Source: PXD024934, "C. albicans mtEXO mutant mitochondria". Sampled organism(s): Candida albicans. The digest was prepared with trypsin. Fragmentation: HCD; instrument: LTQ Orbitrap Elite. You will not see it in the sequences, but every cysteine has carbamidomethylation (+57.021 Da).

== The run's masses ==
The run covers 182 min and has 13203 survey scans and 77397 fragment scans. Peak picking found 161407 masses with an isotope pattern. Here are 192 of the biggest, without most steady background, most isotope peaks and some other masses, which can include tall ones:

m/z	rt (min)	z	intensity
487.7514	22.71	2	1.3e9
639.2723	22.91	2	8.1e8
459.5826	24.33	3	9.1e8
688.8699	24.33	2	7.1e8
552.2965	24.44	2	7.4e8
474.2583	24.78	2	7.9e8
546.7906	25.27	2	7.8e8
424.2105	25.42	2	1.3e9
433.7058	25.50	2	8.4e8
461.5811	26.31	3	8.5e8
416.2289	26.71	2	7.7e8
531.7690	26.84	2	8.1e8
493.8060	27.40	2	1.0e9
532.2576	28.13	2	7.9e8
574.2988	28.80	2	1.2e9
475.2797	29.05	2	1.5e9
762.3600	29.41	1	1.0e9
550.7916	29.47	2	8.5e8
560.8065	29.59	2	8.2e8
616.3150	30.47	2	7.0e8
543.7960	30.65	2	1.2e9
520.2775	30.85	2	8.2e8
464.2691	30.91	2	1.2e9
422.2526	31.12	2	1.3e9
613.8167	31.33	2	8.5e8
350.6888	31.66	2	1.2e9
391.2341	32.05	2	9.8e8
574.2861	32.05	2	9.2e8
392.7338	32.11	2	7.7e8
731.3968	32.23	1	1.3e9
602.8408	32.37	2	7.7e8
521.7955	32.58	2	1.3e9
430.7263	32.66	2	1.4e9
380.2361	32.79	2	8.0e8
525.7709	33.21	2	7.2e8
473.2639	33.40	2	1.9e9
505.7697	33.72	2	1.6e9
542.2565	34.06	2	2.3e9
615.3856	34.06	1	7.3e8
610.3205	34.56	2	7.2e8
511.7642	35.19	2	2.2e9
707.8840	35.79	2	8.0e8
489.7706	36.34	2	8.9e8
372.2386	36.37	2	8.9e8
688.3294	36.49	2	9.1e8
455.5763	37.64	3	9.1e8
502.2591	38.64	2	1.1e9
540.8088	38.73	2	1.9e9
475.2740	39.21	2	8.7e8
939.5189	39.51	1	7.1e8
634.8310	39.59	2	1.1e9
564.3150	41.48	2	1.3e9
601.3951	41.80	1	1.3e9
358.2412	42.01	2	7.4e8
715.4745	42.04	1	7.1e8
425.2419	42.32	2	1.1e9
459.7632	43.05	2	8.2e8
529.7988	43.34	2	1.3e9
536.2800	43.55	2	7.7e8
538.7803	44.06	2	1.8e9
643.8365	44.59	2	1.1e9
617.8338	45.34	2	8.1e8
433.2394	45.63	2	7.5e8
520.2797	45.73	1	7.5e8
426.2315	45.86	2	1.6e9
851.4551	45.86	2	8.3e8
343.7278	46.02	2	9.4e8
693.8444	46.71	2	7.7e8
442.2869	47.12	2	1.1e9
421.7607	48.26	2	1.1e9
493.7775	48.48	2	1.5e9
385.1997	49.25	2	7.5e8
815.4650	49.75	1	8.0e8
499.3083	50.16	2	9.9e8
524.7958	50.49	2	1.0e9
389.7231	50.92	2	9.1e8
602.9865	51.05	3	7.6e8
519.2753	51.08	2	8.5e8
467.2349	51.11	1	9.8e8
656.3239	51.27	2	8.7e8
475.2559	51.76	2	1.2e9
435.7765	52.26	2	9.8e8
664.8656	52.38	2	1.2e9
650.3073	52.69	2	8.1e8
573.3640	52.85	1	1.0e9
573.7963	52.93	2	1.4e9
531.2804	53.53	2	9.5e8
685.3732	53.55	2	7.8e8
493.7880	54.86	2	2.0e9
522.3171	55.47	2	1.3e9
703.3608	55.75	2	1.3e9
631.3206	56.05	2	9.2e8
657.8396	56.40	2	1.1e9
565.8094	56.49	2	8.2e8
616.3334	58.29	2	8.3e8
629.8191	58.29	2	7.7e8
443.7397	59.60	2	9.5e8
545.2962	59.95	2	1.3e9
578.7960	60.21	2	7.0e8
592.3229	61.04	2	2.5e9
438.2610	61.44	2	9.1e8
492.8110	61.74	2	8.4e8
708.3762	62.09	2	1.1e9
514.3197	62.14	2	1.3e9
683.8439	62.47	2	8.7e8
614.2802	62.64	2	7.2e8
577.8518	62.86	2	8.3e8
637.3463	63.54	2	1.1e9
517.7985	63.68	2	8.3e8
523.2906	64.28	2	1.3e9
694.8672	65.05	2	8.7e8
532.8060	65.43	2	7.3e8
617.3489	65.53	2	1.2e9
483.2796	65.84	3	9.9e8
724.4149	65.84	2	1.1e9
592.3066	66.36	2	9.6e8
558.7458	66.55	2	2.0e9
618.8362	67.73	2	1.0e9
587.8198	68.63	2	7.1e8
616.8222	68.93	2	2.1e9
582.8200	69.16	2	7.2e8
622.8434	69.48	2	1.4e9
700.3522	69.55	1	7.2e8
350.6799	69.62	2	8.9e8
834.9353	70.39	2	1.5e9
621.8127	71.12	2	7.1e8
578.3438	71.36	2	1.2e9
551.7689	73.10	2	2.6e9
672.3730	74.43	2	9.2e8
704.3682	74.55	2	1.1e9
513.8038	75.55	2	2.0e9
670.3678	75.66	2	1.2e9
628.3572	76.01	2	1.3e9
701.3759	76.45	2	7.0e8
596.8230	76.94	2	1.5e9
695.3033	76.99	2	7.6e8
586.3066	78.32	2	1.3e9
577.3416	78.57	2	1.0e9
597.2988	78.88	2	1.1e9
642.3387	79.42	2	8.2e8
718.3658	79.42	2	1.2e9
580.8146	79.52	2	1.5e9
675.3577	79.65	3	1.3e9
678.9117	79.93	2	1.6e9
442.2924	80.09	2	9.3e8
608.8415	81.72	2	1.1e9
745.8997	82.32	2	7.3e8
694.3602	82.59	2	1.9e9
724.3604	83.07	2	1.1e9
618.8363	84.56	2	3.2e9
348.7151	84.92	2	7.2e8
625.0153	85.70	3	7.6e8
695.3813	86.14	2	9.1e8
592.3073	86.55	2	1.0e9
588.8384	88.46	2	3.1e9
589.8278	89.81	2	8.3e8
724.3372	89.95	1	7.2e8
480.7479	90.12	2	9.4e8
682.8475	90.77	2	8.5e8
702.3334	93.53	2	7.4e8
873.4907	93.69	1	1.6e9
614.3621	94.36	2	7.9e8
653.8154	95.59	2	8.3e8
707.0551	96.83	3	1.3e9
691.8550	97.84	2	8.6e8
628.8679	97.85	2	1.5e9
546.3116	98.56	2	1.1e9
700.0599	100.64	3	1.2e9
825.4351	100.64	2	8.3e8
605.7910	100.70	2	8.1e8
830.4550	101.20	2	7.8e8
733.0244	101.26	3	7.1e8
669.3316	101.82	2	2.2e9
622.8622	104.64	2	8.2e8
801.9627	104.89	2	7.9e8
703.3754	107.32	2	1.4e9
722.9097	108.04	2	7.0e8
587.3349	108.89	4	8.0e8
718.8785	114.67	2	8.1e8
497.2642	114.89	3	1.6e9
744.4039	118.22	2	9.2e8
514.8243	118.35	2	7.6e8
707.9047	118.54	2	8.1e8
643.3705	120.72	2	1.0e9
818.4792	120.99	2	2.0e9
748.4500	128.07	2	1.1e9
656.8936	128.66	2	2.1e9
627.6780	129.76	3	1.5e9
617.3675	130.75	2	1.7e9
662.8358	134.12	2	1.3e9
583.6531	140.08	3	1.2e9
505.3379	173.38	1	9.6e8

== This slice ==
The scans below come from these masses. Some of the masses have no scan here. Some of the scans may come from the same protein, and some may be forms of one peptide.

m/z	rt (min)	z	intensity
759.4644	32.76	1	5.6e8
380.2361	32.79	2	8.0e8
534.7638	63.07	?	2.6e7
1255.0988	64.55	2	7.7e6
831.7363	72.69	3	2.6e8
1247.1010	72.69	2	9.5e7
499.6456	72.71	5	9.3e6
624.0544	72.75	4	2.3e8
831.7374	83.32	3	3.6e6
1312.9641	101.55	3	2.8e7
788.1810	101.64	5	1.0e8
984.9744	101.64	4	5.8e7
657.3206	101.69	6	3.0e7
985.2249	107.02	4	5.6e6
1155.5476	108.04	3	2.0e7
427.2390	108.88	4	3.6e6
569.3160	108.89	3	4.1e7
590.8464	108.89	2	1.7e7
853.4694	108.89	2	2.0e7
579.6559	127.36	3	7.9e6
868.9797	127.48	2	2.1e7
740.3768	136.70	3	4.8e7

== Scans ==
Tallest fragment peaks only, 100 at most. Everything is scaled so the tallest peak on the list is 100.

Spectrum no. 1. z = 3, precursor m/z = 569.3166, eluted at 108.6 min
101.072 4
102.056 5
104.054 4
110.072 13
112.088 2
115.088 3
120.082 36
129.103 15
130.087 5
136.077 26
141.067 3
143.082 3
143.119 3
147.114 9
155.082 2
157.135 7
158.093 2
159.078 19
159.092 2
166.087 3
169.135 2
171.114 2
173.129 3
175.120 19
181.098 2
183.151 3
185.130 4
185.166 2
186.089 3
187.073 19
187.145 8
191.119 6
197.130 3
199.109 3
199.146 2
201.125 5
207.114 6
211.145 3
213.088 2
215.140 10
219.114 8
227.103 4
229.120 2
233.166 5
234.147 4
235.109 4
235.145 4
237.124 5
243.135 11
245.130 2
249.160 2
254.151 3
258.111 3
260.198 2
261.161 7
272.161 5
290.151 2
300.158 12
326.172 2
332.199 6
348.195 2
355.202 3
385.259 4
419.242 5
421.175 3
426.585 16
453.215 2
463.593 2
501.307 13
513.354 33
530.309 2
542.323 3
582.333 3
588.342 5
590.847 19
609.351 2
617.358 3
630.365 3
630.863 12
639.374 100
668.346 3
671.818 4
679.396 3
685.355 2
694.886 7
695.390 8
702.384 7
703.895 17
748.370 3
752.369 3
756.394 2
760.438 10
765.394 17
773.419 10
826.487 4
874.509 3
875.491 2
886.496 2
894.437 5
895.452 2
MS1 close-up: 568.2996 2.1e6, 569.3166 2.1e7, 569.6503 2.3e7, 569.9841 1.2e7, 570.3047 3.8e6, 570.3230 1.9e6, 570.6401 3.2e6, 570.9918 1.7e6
Explained peaks: y1 +R at 175.12 | y3 +PL at 385.26 | y4 +K at 513.35 | y7 +PTD at 826.49 | y9^2 +TR at 542.32 | y10^2 +P at 590.85 | y11^2 +P at 639.37 | y12^2 +E at 703.90 | y13^2 +I at 760.44 | b2 +DA at 187.07 | b3 +I at 300.16 | y1-17 at 158.09 | y10-17^2 at 582.33 | y11-18^2 at 630.37 | y11-17^2 at 630.86 | y12-18^2 at 694.89 | a2 at 159.08 | a3 at 272.16 | internal-AI-28 at 157.14 | internal-PT-28 at 171.11 | internal-PT-18 at 181.10 | internal-PL-28 at 183.15 | internal-AI at 185.13 | internal-PT at 199.11 | internal-PL at 211.15 | internal-IE-28 at 215.14 | internal-EP at 227.10 | internal-IE at 243.14 | imm(E) at 102.06 | imm(R-17) at 112.09 | y12-18^2 iso1 at 695.39
What it could be:
* DAIEPPTRPTDKPLR (prob. 0.99)

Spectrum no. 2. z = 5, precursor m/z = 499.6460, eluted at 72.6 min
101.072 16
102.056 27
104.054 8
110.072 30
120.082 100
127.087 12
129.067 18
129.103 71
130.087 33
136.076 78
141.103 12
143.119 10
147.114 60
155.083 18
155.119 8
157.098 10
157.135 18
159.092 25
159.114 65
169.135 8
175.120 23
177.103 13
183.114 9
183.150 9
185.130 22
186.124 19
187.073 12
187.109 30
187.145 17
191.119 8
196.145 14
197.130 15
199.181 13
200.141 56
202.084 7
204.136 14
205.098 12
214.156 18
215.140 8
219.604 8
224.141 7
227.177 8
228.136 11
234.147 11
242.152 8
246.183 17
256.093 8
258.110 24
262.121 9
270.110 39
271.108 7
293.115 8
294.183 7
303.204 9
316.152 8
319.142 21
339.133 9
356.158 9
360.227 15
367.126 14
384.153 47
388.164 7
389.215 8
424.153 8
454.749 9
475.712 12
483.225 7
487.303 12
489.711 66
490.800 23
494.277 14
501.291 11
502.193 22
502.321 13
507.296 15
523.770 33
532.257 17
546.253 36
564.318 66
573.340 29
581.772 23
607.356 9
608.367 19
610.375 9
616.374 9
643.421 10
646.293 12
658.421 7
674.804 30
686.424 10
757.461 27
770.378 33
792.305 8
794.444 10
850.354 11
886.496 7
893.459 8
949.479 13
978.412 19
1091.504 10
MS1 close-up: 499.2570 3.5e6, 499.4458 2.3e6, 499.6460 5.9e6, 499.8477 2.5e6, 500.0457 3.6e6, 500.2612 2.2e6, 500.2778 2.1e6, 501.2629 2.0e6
Explained peaks: y1 +K at 147.11 | y2 +V at 246.18 | y3 +N at 360.23 | y4 +F at 507.30 | y5 +G at 564.32 | y7^2 +NV at 389.22 | y9 +GD at 949.48 | y10^2 +P at 523.77 | b2 +SV at 187.11 | b3 +E at 316.15 | b7 at 850.35 | b8 +Q at 978.41 | b8^2 at 489.71 | b9 +L at 1091.50 | b9^2 at 546.25 | b10^2 +A at 581.77 | b11^2 +E at 646.29 | b12^2 +G at 674.80 | b13^3 +V at 483.23 | y1-18 at 129.10 | y1-17 at 130.09 | a2 at 159.11 | internal-AEG at 258.11 | internal-PGD at 270.11 | internal-GFN at 319.14 | internal-PGDN at 384.15 | imm(Q) at 101.07 | imm(E) at 102.06 | imm(M) at 104.05 | imm(H) at 110.07 | imm(F) at 120.08
What it could be:
* SVEMHHEQLAEGVPGDNVGFNVK selected as M+1 (prob. 0.99)

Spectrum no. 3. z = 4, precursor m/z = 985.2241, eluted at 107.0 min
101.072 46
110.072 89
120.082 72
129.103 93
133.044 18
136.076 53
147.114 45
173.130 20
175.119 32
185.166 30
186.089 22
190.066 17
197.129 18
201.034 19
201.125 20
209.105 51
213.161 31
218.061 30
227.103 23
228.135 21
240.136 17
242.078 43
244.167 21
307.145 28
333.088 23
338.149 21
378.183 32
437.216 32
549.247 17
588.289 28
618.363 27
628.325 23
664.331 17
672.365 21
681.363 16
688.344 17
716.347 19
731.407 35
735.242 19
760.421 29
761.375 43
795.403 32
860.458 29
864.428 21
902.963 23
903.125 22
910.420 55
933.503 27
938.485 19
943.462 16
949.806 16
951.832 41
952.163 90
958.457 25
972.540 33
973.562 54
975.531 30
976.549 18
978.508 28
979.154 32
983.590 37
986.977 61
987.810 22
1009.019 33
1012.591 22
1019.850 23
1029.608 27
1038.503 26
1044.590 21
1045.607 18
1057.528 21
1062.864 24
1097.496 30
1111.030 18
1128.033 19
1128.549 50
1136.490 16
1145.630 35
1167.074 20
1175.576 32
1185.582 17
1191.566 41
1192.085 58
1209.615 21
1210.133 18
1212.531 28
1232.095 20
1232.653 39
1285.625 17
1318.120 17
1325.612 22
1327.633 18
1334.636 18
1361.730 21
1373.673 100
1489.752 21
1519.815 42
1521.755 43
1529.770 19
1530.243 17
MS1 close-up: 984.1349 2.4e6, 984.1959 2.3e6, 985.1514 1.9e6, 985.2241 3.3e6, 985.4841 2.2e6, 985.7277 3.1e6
Explained peaks: y1 +K at 147.11 | y2 +C at 307.15 | y3 +A at 378.18 | y5 +HI at 628.33 | y9 at 1097.50 | y9^2 at 549.25 | y10 +D at 1212.53 | y11 +L at 1325.61 | y13 +PV at 1521.76 | y13^2 at 761.38 | y25^2 at 1373.67 | y28^3 +VIV at 1019.85 | b2 +GC at 218.06 | b3 +D at 333.09 | b11 at 1191.57 | y1-18 at 129.10 | b7-17 at 735.24 | b17-18^2 at 910.42 | a2 at 190.07 | imm(Q) at 101.07 | imm(H) at 110.07 | imm(F) at 120.08 | imm(C(cam)) at 133.04 | imm(Y) at 136.08
What it could be:
* GCDSFNAQVIVLNHPGQISAGYSPVLDCHTAHIACK selected as M+1 (prob. 0.45)
* GCDSFN(deam)AQVIVLNHPGQISAGYSPVLDCHTAHIACK (prob. 0.25)
* GCDSFNAQVIVLNHPGQ(deam)ISAGYSPVLDCHTAHIACK (prob. 0.05)
* GCDSFNAQVIVLN(deam)HPGQISAGYSPVLDCHTAHIACK (prob. 0.05)
* anything else (prob. 0.20)

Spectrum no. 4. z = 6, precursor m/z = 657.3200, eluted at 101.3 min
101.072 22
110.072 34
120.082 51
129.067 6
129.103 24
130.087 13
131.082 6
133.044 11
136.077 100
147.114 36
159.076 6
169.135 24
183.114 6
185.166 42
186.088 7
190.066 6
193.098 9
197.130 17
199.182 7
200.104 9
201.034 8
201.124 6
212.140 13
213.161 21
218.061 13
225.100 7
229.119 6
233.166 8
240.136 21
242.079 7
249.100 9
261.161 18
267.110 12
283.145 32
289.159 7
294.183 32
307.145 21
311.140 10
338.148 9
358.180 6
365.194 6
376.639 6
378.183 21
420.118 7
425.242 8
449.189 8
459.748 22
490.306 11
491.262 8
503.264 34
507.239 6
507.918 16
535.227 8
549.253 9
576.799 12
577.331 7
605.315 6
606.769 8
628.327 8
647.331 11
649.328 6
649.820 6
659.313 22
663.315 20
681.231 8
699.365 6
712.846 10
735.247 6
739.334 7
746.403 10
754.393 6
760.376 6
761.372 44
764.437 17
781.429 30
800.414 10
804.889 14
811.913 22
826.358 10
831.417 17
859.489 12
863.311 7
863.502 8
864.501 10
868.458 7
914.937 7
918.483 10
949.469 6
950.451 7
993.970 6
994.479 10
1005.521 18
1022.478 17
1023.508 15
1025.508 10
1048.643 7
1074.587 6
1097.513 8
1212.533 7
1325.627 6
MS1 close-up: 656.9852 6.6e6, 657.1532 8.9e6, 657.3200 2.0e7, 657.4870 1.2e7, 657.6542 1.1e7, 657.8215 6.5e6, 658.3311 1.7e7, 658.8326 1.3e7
Explained peaks: y1 +K at 147.11 | y2 +C at 307.15 | y3 +A at 378.18 | y4 +I at 491.26 | y5 +H at 628.33 | y6 +A at 699.37 | y7 +T at 800.41 | y9 +CH at 1097.51 | y9^2 at 549.25 | y10 +D at 1212.53 | y10^2 at 606.77 | y11 +L at 1325.63 | y11^2 at 663.32 | y12^2 +V at 712.85 | y13^2 +P at 761.37 | y13^3 at 507.92 | y14^2 +S at 804.89 | y16^2 +GY at 914.94 | y17^2 +A at 950.45 | y18^2 +S at 993.97 | b2 +GC at 218.06 | b4 +DS at 420.12 | b6 +FN at 681.23 | y1-18 at 129.10 | y1-17 at 130.09 | b7-17 at 735.25 | b8-17 at 863.31 | a2 at 190.07 | internal-LNH at 365.19 | internal-PVLD at 425.24 | imm(Q) at 101.07 | imm(H) at 110.07 | imm(F) at 120.08 | imm(C(cam)) at 133.04 | imm(Y) at 136.08 | y18^2 iso1 at 994.48
What it could be:
* GCDSFNAQVIVLNHPGQISAGYSPVLDCHTAHIACK selected as M+2 (prob. 0.90)
* GCDSFNAQVIVLN(deam)HPGQISAGYSPVLDCHTAHIACK selected as M+1 (prob. 0.05)
The extra dalton could be deamidation or an isotope peak.

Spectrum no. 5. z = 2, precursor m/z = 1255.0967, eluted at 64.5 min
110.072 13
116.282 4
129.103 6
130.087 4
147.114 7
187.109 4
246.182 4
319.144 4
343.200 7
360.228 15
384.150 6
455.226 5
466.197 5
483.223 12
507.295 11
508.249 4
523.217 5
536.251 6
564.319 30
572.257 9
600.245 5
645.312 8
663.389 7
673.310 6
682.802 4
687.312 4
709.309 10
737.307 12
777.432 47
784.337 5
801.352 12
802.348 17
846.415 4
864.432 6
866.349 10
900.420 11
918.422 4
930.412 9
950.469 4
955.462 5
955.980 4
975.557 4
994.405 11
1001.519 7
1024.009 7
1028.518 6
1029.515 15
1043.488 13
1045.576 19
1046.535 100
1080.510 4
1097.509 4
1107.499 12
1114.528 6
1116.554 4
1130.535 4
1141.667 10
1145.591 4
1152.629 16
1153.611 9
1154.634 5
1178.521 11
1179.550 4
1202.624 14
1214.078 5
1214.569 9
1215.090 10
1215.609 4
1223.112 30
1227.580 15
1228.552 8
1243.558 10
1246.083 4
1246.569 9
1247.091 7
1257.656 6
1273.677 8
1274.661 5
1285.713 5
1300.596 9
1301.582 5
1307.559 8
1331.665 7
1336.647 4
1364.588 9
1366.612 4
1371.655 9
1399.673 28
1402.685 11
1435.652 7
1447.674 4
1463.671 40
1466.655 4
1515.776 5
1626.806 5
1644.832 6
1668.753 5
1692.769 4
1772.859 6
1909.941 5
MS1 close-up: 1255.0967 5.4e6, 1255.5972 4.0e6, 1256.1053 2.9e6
Explained peaks: y1 +K at 147.11 | y2 +V at 246.18 | y3 +N at 360.23 | y4 +F at 507.30 | y5 +G at 564.32 | y6 +V at 663.39 | y7 +N at 777.43 | y10 +PGD at 1046.54 | y11 +V at 1145.59 | y12 +G at 1202.62 | y13 +E at 1331.67 | y14 +A at 1402.69 | y15 +L at 1515.78 | y17 +EQ at 1772.86 | y18 +H at 1909.94 | y18^2 at 955.46 | y19^2 +H at 1024.01 | y20^2 +M(ox) at 1097.51 | b2 +SV at 187.11 | b5 +EM(ox)H at 600.25 | b6 +H at 737.31 | b7 +E at 866.35 | b8 +Q at 994.41 | b9 +L at 1107.50 | b10 +A at 1178.52 | b11 +E at 1307.56 | b12 +G at 1364.59 | b12^2 at 682.80 | b13 +V at 1463.67 | y1-18 at 129.10 | y1-17 at 130.09 | y3-17 at 343.20 | y10-18 at 1028.52 | y10-17 at 1029.52 | y16-17 at 1626.81 | b5-64 at 536.25 | b6-64 at 673.31 | b7-64 at 802.35 | b8-64 at 930.41 | b9-64 at 1043.49 | b10-64 at 1114.53 | b12-64 at 1300.60 | b13-64 at 1399.67 | a6 at 709.31 | p-18^2 at 1246.08 | p-17^2 at 1246.57 | internal-GFN at 319.14 | internal-PGDN at 384.15 | internal-PGDNV at 483.22 | imm(H) at 110.07
What it could be:
* SVEM(ox)HHEQLAEGVPGDNVGFNVK (prob. 0.99)

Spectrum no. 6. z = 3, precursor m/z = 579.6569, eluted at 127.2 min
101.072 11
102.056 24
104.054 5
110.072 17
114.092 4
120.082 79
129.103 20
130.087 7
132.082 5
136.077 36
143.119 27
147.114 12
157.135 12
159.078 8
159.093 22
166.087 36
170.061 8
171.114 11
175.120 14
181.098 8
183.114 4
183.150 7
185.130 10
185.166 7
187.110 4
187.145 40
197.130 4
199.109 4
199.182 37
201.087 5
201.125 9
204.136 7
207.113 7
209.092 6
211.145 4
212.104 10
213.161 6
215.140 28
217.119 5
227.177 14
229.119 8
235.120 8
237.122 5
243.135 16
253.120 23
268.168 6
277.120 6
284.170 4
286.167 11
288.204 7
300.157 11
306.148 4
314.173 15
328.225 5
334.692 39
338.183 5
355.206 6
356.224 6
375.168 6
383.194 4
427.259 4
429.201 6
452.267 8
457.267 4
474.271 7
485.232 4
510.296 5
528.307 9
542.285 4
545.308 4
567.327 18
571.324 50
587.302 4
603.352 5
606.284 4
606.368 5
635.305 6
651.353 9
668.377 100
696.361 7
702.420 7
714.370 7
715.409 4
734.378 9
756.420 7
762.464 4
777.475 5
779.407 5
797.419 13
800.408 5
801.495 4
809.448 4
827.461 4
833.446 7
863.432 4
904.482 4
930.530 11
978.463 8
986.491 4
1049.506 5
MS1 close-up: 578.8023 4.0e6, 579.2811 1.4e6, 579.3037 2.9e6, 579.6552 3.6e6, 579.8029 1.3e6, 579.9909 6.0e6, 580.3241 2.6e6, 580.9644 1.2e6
Explained peaks: y2 +PT at 217.12 | y4 +TR at 474.27 | y5 +P at 571.32 | y5^2 at 286.17 | y6 +P at 668.38 | y6^2 at 334.69 | y7 +E at 797.42 | b2 +TL at 215.14 | b3 +L at 328.23 | b4 +E at 457.27 | b5 +A at 528.31 | b7 +ID at 756.42 | b8 +A at 827.46 | b15^2 at 809.45 | y1-18 at 102.06 | y2-18 at 199.11 | y6-17 at 651.35 | y7-18 at 779.41 | y13-18^2 at 696.36 | b2-18 at 197.13 | b5-18 at 510.30 | a2 at 187.15 | internal-AID at 300.16 | internal-LEA at 314.17 | internal-LLEA at 427.26 | internal-EAID at 429.20 | internal-PPTR at 452.27
What it could be:
* TLLEAIDAIEPPTRPT (prob. 0.99)

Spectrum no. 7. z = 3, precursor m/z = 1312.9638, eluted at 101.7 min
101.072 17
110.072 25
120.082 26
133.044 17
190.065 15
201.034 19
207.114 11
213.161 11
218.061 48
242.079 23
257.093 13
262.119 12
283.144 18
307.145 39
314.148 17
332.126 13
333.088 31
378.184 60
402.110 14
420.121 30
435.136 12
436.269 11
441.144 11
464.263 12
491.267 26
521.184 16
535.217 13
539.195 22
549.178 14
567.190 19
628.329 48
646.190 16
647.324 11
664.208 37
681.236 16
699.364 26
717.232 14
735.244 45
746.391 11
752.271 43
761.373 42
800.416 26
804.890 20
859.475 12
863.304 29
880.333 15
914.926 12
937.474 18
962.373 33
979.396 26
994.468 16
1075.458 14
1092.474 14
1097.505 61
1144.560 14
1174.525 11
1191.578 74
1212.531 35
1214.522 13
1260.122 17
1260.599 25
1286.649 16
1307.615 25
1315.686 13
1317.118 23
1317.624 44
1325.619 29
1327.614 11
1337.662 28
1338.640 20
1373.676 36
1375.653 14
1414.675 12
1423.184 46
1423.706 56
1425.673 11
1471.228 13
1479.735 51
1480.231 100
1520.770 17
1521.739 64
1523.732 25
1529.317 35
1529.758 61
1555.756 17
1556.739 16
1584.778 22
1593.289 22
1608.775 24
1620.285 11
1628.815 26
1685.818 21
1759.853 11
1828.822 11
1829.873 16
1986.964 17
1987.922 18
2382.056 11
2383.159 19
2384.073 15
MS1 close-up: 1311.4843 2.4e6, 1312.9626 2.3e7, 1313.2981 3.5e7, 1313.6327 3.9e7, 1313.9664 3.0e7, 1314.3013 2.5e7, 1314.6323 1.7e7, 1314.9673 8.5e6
Explained peaks: y2 +CK at 307.15 | y3 +A at 378.18 | y4 +I at 491.27 | y5 +H at 628.33 | y6 +A at 699.36 | y7 +T at 800.42 | y8 +H at 937.47 | y9 +C at 1097.51 | y10 +D at 1212.53 | y11 +L at 1325.62 | y13 +PV at 1521.74 | y13^2 at 761.37 | y14 +S at 1608.78 | y14^2 at 804.89 | y16 +GY at 1828.82 | y16^2 at 914.93 | y18 +SA at 1986.96 | y22^2 at 1191.58 | y23^2 +H at 1260.12 | y24^2 +N at 1317.12 | y25^2 +L at 1373.68 | y26^2 +V at 1423.18 | y27^2 +I at 1479.74 | y29^2 +QV at 1593.29 | y30^2 +A at 1628.82 | b2 +GC at 218.06 | b3 +D at 333.09 | b4 +S at 420.12 | b5 +F at 567.19 | b6 +N at 681.24 | b7 +A at 752.27 | b8 +Q at 880.33 | b9 +V at 979.40 | b10 +I at 1092.47 | b14 at 1555.76 | y11-18 at 1307.62 | y26-17^2 at 1414.68 | y27-17^2 at 1471.23 | y28-17^2 at 1520.77 | y29-17^2 at 1584.78 | b4-18 at 402.11 | b5-18 at 549.18 | b6-17 at 664.21 | b7-17 at 735.24 | b8-17 at 863.30 | b9-17 at 962.37 | b10-17 at 1075.46 | b11-17 at 1174.53 | b12-18 at 1286.65 | a2 at 190.07 | a5 at 539.20 | internal-VI at 213.16 | internal-FN at 262.12 | internal-PGQ at 283.14 | internal-NAQ at 314.15 | internal-VLNH at 464.26 | imm(Q) at 101.07 | imm(H) at 110.07 | imm(F) at 120.08 | imm(C(cam)) at 133.04 | y24^2 iso1 at 1317.62 | y27^2 iso1 at 1480.23
What it could be:
* GCDSFNAQVIVLNHPGQISAGYSPVLDCHTAHIACK (prob. 0.99)

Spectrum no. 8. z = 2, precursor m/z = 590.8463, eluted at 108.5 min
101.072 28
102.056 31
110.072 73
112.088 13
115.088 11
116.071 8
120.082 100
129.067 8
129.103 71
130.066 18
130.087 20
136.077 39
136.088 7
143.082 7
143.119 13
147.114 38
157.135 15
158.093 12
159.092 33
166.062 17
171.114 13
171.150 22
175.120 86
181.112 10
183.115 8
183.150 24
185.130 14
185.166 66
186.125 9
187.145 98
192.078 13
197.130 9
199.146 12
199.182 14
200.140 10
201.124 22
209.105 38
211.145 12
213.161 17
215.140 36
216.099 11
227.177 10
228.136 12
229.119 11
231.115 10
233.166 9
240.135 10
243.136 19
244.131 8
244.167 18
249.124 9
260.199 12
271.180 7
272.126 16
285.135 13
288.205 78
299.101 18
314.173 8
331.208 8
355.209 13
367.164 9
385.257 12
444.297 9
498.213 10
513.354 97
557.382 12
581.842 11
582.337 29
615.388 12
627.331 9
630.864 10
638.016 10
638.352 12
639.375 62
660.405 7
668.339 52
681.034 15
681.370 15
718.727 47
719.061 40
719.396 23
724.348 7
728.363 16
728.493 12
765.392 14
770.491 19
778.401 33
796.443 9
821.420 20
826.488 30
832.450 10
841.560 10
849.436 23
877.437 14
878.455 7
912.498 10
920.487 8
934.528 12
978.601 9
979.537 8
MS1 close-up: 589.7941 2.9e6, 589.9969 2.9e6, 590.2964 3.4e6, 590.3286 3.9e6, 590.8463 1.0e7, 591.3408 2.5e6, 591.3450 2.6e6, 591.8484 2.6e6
Relative to scan 1, the neutral mass is about 525.25 Da lighter. The two peak together, so the shorter may have broken off the longer in the ion source. Recurring here: scan 1's y1, y3, y4 and y7.
Explained peaks: y1 +R at 175.12 | y2 +L at 288.21 | y3 +P at 385.26 | y4 +K at 513.35 | y7 +PTD at 826.49 | b3 +PTR at 355.21 | b6 +PTD at 668.34 | b7 +K at 796.44 | y1-17 at 158.09 | y2-17 at 271.18 | a2 at 171.11 | p-18^2 at 581.84 | p-17^2 at 582.34 | imm(R-17) at 112.09
What it could be:
* PTRPTDKPLR (prob. 0.98)

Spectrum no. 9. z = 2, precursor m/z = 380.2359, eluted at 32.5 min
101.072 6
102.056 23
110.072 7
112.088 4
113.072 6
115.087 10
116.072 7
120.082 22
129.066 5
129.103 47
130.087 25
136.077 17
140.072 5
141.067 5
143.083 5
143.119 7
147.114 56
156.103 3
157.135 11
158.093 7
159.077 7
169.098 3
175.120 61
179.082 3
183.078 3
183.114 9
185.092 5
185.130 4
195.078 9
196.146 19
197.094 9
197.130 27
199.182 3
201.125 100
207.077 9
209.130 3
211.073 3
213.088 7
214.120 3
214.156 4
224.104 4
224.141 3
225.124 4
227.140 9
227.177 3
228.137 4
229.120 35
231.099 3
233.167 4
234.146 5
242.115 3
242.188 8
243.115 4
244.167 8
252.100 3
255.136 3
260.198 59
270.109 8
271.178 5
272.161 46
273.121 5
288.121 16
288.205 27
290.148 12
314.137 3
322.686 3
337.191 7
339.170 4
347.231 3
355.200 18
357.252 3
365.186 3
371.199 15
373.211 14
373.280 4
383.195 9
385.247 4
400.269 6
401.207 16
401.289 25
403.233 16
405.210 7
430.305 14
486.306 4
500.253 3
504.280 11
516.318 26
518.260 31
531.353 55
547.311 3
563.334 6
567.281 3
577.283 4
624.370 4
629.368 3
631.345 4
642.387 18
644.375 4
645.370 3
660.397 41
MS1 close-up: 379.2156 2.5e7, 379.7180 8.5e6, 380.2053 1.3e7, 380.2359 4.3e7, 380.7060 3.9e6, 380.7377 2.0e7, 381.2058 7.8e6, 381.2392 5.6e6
Explained peaks: y1 +K at 147.11 | y2 +I at 260.20 | y3 +I at 373.28 | y4 +G at 430.31 | y5 +T at 531.35 | y6 +E at 660.40 | b2 +VE at 229.12 | y1-18 at 129.10 | y1-17 at 130.09 | y2-18 at 242.19 | y6-18 at 642.39 | a2 at 201.13 | internal-ETG-18 at 270.11 | internal-TGI at 272.16 | internal-ETG at 288.12 | internal-TGII at 385.25 | internal-ETGI at 401.21 | imm(E) at 102.06
What it could be:
* VETGIIK (prob. 0.99)

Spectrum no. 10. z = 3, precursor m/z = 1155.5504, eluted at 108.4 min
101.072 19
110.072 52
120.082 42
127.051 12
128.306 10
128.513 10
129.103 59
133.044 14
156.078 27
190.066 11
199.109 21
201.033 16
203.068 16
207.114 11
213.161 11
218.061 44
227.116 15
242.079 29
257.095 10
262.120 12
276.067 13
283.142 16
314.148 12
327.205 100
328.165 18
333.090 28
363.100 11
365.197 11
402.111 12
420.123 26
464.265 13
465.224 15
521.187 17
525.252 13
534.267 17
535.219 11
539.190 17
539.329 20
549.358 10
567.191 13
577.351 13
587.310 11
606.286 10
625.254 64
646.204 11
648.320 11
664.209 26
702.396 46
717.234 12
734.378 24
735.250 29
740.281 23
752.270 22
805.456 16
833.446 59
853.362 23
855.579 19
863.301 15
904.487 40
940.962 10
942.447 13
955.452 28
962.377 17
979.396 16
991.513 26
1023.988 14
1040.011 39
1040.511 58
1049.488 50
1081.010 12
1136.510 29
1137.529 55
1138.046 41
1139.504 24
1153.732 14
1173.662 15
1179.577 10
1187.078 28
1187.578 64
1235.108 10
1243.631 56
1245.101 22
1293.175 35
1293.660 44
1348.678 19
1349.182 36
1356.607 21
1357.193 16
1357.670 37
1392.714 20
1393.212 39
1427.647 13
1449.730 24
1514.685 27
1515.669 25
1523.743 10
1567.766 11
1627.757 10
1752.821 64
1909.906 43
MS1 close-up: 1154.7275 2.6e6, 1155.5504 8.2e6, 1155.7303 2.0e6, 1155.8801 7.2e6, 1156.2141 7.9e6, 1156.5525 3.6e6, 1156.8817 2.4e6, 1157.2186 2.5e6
Against scan 7, this peptide measures about 472.24 Da lighter. The peaks in common include scan 7's b2, b3, b4, b5, b7 and b9. Moved by the same mass: scan 7's y6 to 227.12 (y2 here), y8 to 465.22 (y4 here), y9 to 625.25 (y5 here), y10 to 740.28 (y6 here), y11 to 853.36 (y7 here).
Explained peaks: y1 +H at 156.08 | y2 +A at 227.12 | y3 +T at 328.17 | y4 +H at 465.22 | y5 +C at 625.25 | y6 +D at 740.28 | y7 +L at 853.36 | y9 +PV at 1049.49 | y9^2 at 525.25 | y10 +S at 1136.51 | y12 +GY at 1356.61 | y13 +A at 1427.65 | y14 +S at 1514.69 | y15 +I at 1627.76 | y18 +PGQ at 1909.91 | y18^2 at 955.45 | y19^2 +H at 1023.99 | y20^2 +N at 1081.01 | y21^2 +L at 1137.53 | y22^2 +V at 1187.08 | y23^2 +I at 1243.63 | y24^2 +V at 1293.18 | y25^2 +Q at 1357.19 | y26^2 +A at 1392.71 | y27^2 +N at 1449.73 | b2 +GC at 218.06 | b3 +D at 333.09 | b4 +S at 420.12 | b5 +F at 567.19 | b7 +NA at 752.27 | b9 +QV at 979.40 | y23-17^2 at 1235.11 | y25-17^2 at 1348.68 | b4-18 at 402.11 | b6-17 at 664.21 | b7-17 at 735.25 | b8-17 at 863.30 | b9-17 at 962.38 | a2 at 190.07 | internal-DS at 203.07 | internal-VI at 213.16 | internal-FN at 262.12 | internal-CD at 276.07 | internal-PGQ at 283.14 | internal-NAQ at 314.15 | internal-VLN at 327.21 | internal-CDS at 363.10 | internal-LNH at 365.20 | internal-VLNH at 464.27 | imm(Q) at 101.07 | imm(H) at 110.07 | imm(F) at 120.08 | imm(C(cam)) at 133.04 | y22^2 iso1 at 1187.58 | y25-17^2 iso1 at 1349.18 | y26^2 iso1 at 1393.21
What it could be:
* GCDSFNAQVIVLNHPGQISAGYSPVLDCHTAH (prob. 0.99)

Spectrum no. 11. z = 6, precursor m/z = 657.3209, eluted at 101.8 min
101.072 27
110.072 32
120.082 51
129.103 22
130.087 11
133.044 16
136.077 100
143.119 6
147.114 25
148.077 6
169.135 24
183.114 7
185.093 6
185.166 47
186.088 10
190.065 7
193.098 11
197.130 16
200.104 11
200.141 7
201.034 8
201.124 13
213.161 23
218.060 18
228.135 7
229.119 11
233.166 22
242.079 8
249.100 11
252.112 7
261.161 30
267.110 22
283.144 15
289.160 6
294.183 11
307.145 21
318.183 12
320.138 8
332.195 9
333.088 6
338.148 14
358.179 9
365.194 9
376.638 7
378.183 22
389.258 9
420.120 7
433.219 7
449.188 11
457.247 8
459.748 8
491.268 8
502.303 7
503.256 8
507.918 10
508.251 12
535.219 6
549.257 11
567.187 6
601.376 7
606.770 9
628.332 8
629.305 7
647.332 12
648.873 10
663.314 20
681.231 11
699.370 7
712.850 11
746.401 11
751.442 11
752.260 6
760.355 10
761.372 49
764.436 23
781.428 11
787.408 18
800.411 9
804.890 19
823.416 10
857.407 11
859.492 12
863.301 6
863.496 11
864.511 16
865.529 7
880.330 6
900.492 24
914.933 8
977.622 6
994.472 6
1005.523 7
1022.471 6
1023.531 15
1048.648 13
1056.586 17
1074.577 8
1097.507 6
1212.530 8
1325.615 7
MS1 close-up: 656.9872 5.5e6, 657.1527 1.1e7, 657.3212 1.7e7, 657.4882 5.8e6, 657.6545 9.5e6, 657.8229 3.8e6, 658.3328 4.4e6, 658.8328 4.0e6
Explained peaks: y1 +K at 147.11 | y2 +C at 307.15 | y3 +A at 378.18 | y4 +I at 491.27 | y5 +H at 628.33 | y6 +A at 699.37 | y7 +T at 800.41 | y9 +CH at 1097.51 | y9^2 at 549.26 | y10 +D at 1212.53 | y10^2 at 606.77 | y11 +L at 1325.62 | y11^2 at 663.31 | y12^2 +V at 712.85 | y13^2 +P at 761.37 | y13^3 at 507.92 | y14^2 +S at 804.89 | y16^2 +GY at 914.93 | b2 +GC at 218.06 | b3 +D at 333.09 | b4 +S at 420.12 | b5 +F at 567.19 | b6 +N at 681.23 | b8 +AQ at 880.33 | y1-18 at 129.10 | y1-17 at 130.09 | b8-17 at 863.30 | a2 at 190.07 | internal-PGQ at 283.14 | internal-LNH at 365.19 | imm(Q) at 101.07 | imm(H) at 110.07 | imm(F) at 120.08 | imm(C(cam)) at 133.04 | imm(Y) at 136.08 | y13^3 iso1 at 508.25
What it could be:
* GCDSFNAQVIVLNHPGQISAGYSPVLDCHTAHIACK selected as M+2 (prob. 0.95)

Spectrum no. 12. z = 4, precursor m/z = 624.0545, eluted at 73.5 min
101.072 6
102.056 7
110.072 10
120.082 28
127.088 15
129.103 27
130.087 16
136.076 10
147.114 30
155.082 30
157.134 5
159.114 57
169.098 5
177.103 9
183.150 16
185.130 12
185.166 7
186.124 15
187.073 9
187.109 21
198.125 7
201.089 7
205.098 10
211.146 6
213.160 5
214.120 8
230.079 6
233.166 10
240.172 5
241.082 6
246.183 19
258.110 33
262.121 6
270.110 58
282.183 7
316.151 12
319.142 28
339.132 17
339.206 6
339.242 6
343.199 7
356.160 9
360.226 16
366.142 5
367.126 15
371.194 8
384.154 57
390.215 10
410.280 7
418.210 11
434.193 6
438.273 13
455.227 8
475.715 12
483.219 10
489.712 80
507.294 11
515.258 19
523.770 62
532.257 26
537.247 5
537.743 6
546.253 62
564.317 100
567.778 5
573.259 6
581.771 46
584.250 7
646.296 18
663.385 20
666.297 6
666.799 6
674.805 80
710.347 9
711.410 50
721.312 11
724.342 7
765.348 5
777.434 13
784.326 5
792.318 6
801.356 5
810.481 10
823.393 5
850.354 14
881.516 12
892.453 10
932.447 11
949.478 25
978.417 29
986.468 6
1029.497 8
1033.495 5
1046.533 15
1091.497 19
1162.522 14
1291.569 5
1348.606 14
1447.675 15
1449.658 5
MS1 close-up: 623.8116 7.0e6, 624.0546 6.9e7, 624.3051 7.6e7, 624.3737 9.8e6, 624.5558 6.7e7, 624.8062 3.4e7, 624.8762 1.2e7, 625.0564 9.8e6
Compared with scan 5, this peptide measures about 15.99 Da lighter. Recurring here: that scan's y1, y2, y3, y4, y5, y6, y7 and y10. Shifted by that mass: scan 5's b5 to 584.25, b6 to 721.31, b7 to 850.35, b8 to 978.42, b9 to 1091.50.
Explained peaks: y1 +K at 147.11 | y2 +V at 246.18 | y3 +N at 360.23 | y4 +F at 507.29 | y5 +G at 564.32 | y6 +V at 663.39 | y7 +N at 777.43 | y8 +D at 892.45 | y9 +G at 949.48 | y10 +P at 1046.53 | y10^2 at 523.77 | b2 +SV at 187.11 | b3 +E at 316.15 | b5 +MH at 584.25 | b6 +H at 721.31 | b7 +E at 850.35 | b8 +Q at 978.42 | b8^2 at 489.71 | b9 +L at 1091.50 | b9^2 at 546.25 | b10 +A at 1162.52 | b10^2 at 581.77 | b11 +E at 1291.57 | b11^2 at 646.30 | b12 +G at 1348.61 | b12^2 at 674.81 | b13 +V at 1447.68 | b13^2 at 724.34 | y1-18 at 129.10 | y1-17 at 130.09 | y3-17 at 343.20 | y9-17 at 932.45 | y10-17 at 1029.50 | y10-17^2 at 515.26 | b2-18 at 169.10 | b9-18^2 at 537.25 | b9-17^2 at 537.74 | b10-17^2 at 573.26 | b12-17^2 at 666.30 | a2 at 159.11 | internal-PG-28 at 127.09 | internal-PG at 155.08 | internal-LA-28 at 157.13 | internal-GF-28 at 177.10 | internal-LA at 185.13 | internal-NV-28 at 186.12 | internal-EG at 187.07 | internal-AE at 201.09 | internal-GF at 205.10 | internal-NV at 214.12 | internal-DN at 230.08 | internal-EQ at 258.11 | internal-FN at 262.12 | internal-PGD at 270.11 | internal-GFN at 319.14 | internal-EQL at 371.19 | internal-PGDN at 384.15 | internal-NVGF at 418.21 | internal-PGDNV at 483.22 | imm(Q) at 101.07 | imm(E) at 102.06 | imm(H) at 110.07 | imm(F) at 120.08 | b12-17^2 iso1 at 666.80
What it could be:
* SVEMHHEQLAEGVPGDNVGFNVK (prob. 0.99)

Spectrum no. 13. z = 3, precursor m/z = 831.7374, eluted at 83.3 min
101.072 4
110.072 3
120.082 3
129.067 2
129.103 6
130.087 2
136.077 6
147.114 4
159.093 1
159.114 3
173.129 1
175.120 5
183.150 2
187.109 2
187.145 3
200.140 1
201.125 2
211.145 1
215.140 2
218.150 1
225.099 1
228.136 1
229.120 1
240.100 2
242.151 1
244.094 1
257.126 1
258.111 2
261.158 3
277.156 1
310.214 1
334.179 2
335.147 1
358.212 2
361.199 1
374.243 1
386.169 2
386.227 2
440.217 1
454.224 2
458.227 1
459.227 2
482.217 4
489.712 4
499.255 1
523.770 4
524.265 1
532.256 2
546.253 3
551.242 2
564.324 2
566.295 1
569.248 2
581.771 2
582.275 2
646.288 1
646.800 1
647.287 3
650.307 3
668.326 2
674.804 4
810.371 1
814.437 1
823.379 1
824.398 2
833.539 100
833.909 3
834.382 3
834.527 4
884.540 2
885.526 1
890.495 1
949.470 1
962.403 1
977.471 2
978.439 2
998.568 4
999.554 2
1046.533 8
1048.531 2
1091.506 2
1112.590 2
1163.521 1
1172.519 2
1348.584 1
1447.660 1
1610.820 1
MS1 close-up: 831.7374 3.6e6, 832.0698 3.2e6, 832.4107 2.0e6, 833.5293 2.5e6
Same neutral mass as scan 12, in a different charge state, but 10 min later. Shared peaks include scan 12's b12, b12^2, b13, y1, y5, y9, y10 and y10^2.
Explained peaks: y1 +K at 147.11 | y5 at 564.32 | y9 at 949.47 | y10 +P at 1046.53 | y10^2 at 523.77 | b2 +SV at 187.11 | b8^2 at 489.71 | b9 +L at 1091.51 | b9^2 at 546.25 | b10^2 +A at 581.77 | b11^2 +E at 646.29 | b12 +G at 1348.58 | b12^2 at 674.80 | b13 +V at 1447.66 | y1-18 at 129.10 | y1-17 at 130.09 | a2 at 159.11 | imm(Q) at 101.07 | imm(H) at 110.07 | imm(F) at 120.08 | b10^2 iso1 at 582.28
What it could be:
* SVEMHHEQLAEGVPGDNVGFNVK (prob. 0.90)

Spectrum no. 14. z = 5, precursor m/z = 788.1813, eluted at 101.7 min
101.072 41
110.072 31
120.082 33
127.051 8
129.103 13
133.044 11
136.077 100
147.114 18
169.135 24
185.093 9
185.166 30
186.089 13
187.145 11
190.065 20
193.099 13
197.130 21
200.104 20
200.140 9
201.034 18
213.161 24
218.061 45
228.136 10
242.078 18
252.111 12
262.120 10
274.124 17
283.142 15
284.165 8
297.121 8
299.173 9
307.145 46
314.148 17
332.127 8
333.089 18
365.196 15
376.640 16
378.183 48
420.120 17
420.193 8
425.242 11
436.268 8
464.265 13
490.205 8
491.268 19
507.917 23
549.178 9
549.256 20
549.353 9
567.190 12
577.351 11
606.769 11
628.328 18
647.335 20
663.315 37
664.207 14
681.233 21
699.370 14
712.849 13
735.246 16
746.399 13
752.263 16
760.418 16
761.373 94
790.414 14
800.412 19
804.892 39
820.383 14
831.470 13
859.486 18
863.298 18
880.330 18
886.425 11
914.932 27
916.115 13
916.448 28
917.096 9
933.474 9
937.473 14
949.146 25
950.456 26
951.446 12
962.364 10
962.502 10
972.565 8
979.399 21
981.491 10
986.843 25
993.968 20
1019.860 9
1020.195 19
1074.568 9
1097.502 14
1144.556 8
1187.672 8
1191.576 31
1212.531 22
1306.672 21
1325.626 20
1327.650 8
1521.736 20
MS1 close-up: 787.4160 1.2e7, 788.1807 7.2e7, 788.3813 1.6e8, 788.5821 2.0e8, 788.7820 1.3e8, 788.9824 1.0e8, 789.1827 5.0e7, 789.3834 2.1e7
Same neutral mass as scan 7, at another charge and at about the same time. Shared peaks include scan 7's y9, y10, y11, y13, y13^2, y14^2, y16^2 and y22^2.
Explained peaks: y1 +K at 147.11 | y2 +C at 307.15 | y3 +A at 378.18 | y4 +I at 491.27 | y5 +H at 628.33 | y6 +A at 699.37 | y7 +T at 800.41 | y8 +H at 937.47 | y9 +C at 1097.50 | y9^2 at 549.26 | y10 +D at 1212.53 | y10^2 at 606.77 | y11 +L at 1325.63 | y11^2 at 663.32 | y12^2 +V at 712.85 | y13 +P at 1521.74 | y13^2 at 761.37 | y13^3 at 507.92 | y14^2 +S at 804.89 | y15^2 +Y at 886.43 | y16^2 +G at 914.93 | y17^2 +A at 950.46 | y18^2 +S at 993.97 | y22^2 at 1191.58 | y25^3 +LNH at 916.12 | y26^3 +V at 949.15 | y27^3 +I at 986.84 | y28^3 +V at 1019.86 | b2 +GC at 218.06 | b3 +D at 333.09 | b4 +S at 420.12 | b5 +F at 567.19 | b6 +N at 681.23 | b8 +AQ at 880.33 | b9 +V at 979.40 | y1-18 at 129.10 | b5-18 at 549.18 | b6-17 at 664.21 | b7-17 at 735.25 | b8-17 at 863.30 | b9-17 at 962.36 | a2 at 190.07 | internal-PV-28 at 169.14 | internal-SP at 185.09 | internal-VI-28 at 185.17 | internal-NA at 186.09 | internal-PV at 197.13 | internal-AQ at 200.10 | internal-QV-28 at 200.14 | internal-VI at 213.16 | internal-QV at 228.14 | internal-NH at 252.11 | internal-FN at 262.12 | internal-PGQ at 283.14 | internal-AQV at 299.17 | internal-NAQ at 314.15 | internal-LNH at 365.20 | internal-SFNA at 420.19 | internal-PVLD at 425.24 | internal-VLNH at 464.27 | imm(Q) at 101.07 | imm(H) at 110.07 | imm(F) at 120.08 | imm(C(cam)) at 133.04 | imm(Y) at 136.08 | y25^3 iso1 at 916.45 | y28^3 iso1 at 1020.20
What it could be:
* GCDSFNAQVIVLNHPGQISAGYSPVLDCHTAHIACK (prob. 0.99)

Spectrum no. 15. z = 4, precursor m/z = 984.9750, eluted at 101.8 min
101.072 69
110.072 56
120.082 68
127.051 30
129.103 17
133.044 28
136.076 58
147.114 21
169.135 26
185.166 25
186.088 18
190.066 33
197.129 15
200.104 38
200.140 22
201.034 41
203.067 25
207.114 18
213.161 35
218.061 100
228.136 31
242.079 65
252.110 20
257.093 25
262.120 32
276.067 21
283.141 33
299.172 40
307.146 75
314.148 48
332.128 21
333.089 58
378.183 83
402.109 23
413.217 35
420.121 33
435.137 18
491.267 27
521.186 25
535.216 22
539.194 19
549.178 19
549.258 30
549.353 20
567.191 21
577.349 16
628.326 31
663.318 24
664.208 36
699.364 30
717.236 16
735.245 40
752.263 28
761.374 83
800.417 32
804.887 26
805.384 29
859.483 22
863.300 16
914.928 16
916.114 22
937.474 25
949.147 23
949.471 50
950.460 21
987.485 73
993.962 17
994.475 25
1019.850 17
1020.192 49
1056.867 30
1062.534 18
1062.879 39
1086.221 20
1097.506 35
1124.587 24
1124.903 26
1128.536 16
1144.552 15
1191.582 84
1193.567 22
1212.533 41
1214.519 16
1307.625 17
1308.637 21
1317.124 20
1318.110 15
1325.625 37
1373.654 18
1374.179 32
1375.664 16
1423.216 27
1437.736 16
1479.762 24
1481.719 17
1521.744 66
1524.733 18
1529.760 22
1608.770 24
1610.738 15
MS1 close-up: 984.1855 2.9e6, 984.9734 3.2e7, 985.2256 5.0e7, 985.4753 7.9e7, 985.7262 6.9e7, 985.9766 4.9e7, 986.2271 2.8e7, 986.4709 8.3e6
Same neutral mass as scan 14, at another charge and at about the same time. Recurring here: that scan's y14^2, y16^2, y17^2, y18^2, y22^2, y25^3, y26^3 and y28^3.
Explained peaks: y1 +K at 147.11 | y2 +C at 307.15 | y3 +A at 378.18 | y4 +I at 491.27 | y5 +H at 628.33 | y6 +A at 699.36 | y7 +T at 800.42 | y8 +H at 937.47 | y9 +C at 1097.51 | y9^2 at 549.26 | y10 +D at 1212.53 | y11 +L at 1325.63 | y11^2 at 663.32 | y13 +PV at 1521.74 | y13^2 at 761.37 | y14 +S at 1608.77 | y14^2 at 804.89 | y16^2 +GY at 914.93 | y17^2 +A at 950.46 | y18^2 +S at 993.96 | y22^2 at 1191.58 | y24^2 +NH at 1317.12 | y25^2 +L at 1373.65 | y25^3 at 916.11 | y26^2 +V at 1423.22 | y26^3 at 949.15 | y27^2 +I at 1479.76 | y28^3 +V at 1019.85 | y29^3 +Q at 1062.53 | y30^3 +A at 1086.22 | b2 +GC at 218.06 | b3 +D at 333.09 | b4 +S at 420.12 | b5 +F at 567.19 | b7 +NA at 752.26 | y1-18 at 129.10 | y11-18 at 1307.63 | y24-17^2 at 1308.64 | b4-18 at 402.11 | b5-18 at 549.18 | b6-17 at 664.21 | b7-17 at 735.25 | b8-17 at 863.30 | b30-18^2 at 1610.74 | a2 at 190.07 | a5 at 539.19 | internal-PV-28 at 169.14 | internal-VI-28 at 185.17 | internal-NA at 186.09 | internal-PV at 197.13 | internal-AQ at 200.10 | internal-QV-28 at 200.14 | internal-DS at 203.07 | internal-VI at 213.16 | internal-QV at 228.14 | internal-NH at 252.11 | internal-FN at 262.12 | internal-CD at 276.07 | internal-PGQ at 283.14 | internal-AQV at 299.17 | internal-NAQ at 314.15 | internal-NAQV at 413.22 | imm(Q) at 101.07 | imm(H) at 110.07 | imm(F) at 120.08 | imm(C(cam)) at 133.04 | imm(Y) at 136.08 | y14^2 iso1 at 805.38 | y28^3 iso1 at 1020.19
What it could be:
* GCDSFNAQVIVLNHPGQISAGYSPVLDCHTAHIACK (prob. 0.99)

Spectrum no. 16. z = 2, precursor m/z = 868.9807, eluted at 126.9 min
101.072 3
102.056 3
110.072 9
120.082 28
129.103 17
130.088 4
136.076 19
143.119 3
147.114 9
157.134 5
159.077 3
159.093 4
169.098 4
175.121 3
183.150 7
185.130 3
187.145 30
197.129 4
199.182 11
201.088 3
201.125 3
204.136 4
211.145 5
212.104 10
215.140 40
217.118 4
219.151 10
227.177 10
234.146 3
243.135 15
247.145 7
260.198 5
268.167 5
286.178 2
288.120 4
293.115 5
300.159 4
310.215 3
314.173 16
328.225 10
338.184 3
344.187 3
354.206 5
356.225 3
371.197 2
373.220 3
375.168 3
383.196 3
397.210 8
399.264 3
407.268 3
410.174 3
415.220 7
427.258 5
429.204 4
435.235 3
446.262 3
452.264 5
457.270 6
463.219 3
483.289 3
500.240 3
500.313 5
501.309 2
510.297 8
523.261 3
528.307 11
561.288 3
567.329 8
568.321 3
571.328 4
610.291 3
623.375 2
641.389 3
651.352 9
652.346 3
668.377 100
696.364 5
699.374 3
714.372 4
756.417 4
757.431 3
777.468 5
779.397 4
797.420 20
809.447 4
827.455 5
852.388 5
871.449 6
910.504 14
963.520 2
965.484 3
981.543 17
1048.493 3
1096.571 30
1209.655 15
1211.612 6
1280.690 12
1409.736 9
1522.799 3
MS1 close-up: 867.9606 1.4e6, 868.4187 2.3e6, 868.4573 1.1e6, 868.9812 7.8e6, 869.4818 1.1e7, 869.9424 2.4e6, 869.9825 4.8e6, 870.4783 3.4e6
Same neutral mass as scan 6, at another charge and at about the same time. The peaks in common include that scan's b5, b7, b8, b15^2, y2, y5, y6 and y7.
Explained peaks: y2 +PT at 217.12 | y3 +R at 373.22 | y5 +PT at 571.33 | y6 +P at 668.38 | y7 +E at 797.42 | y8 +I at 910.50 | y9 +A at 981.54 | y10 +D at 1096.57 | y11 +I at 1209.66 | y12 +A at 1280.69 | y13 +E at 1409.74 | b2 +TL at 215.14 | b3 +L at 328.23 | b4 +E at 457.27 | b5 +A at 528.31 | b6 +I at 641.39 | b7 +D at 756.42 | b8 +A at 827.46 | b15^2 at 809.45 | y1-18 at 102.06 | y6-17 at 651.35 | y13-18^2 at 696.36 | b2-18 at 197.13 | b3-18 at 310.22 | b5-18 at 510.30 | b6-18 at 623.38 | a2 at 187.15 | a5 at 500.31 | internal-AI-28 at 157.13 | internal-AI at 185.13 | internal-LL-28 at 199.18 | internal-EA at 201.09 | internal-LL at 227.18 | internal-LE at 243.14 | internal-AID at 300.16 | internal-LEA at 314.17 | internal-AIDA at 371.20 | internal-LLEA at 427.26 | internal-PPTR at 452.26
What it could be:
* TLLEAIDAIEPPTRPT (prob. 0.99)

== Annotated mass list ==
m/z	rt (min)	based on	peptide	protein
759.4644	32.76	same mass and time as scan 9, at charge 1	VETGIIK	TEF1
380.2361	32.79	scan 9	VETGIIK	TEF1
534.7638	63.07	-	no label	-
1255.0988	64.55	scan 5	SVEM(ox)HHEQLAEGVPGDNVGFNVK	TEF1
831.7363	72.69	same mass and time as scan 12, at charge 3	SVEMHHEQLAEGVPGDNVGFNVK	TEF1
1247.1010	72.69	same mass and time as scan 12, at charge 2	SVEMHHEQLAEGVPGDNVGFNVK	TEF1
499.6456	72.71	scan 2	SVEMHHEQLAEGVPGDNVGFNVK selected as M+1	TEF1
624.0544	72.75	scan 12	SVEMHHEQLAEGVPGDNVGFNVK	TEF1
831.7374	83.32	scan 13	SVEMHHEQLAEGVPGDNVGFNVK	TEF1
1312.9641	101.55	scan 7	GCDSFNAQVIVLNHPGQISAGYSPVLDCHTAHIACK	TEF1
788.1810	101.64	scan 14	GCDSFNAQVIVLNHPGQISAGYSPVLDCHTAHIACK	TEF1
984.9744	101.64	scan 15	GCDSFNAQVIVLNHPGQISAGYSPVLDCHTAHIACK	TEF1
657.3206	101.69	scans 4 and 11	GCDSFNAQVIVLNHPGQISAGYSPVLDCHTAHIACK selected as M+2	TEF1
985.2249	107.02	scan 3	GCDSFNAQVIVLNHPGQISAGYSPVLDCHTAHIACK selected as M+1 (modification uncertain)	TEF1
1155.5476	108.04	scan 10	GCDSFNAQVIVLNHPGQISAGYSPVLDCHTAH	TEF1
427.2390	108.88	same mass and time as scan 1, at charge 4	DAIEPPTRPTDKPLR	TEF1
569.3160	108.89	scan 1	DAIEPPTRPTDKPLR	TEF1
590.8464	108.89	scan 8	PTRPTDKPLR	TEF1
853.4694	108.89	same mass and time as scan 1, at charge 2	DAIEPPTRPTDKPLR	TEF1
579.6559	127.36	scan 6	TLLEAIDAIEPPTRPT	TEF1
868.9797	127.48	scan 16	TLLEAIDAIEPPTRPT	TEF1
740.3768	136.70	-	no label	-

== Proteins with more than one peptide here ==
- Scans 1, 2, 3, 4, 5, 6, 7, 8, 9, 10, 11, 12, 13, 14, 15 and 16: 7 peptides of Elongation factor 1-alpha 1 (TEF1, P0CY35). These scans cover residues 225-245, 265-271, 289-311 and 334-369 of its 458 residues.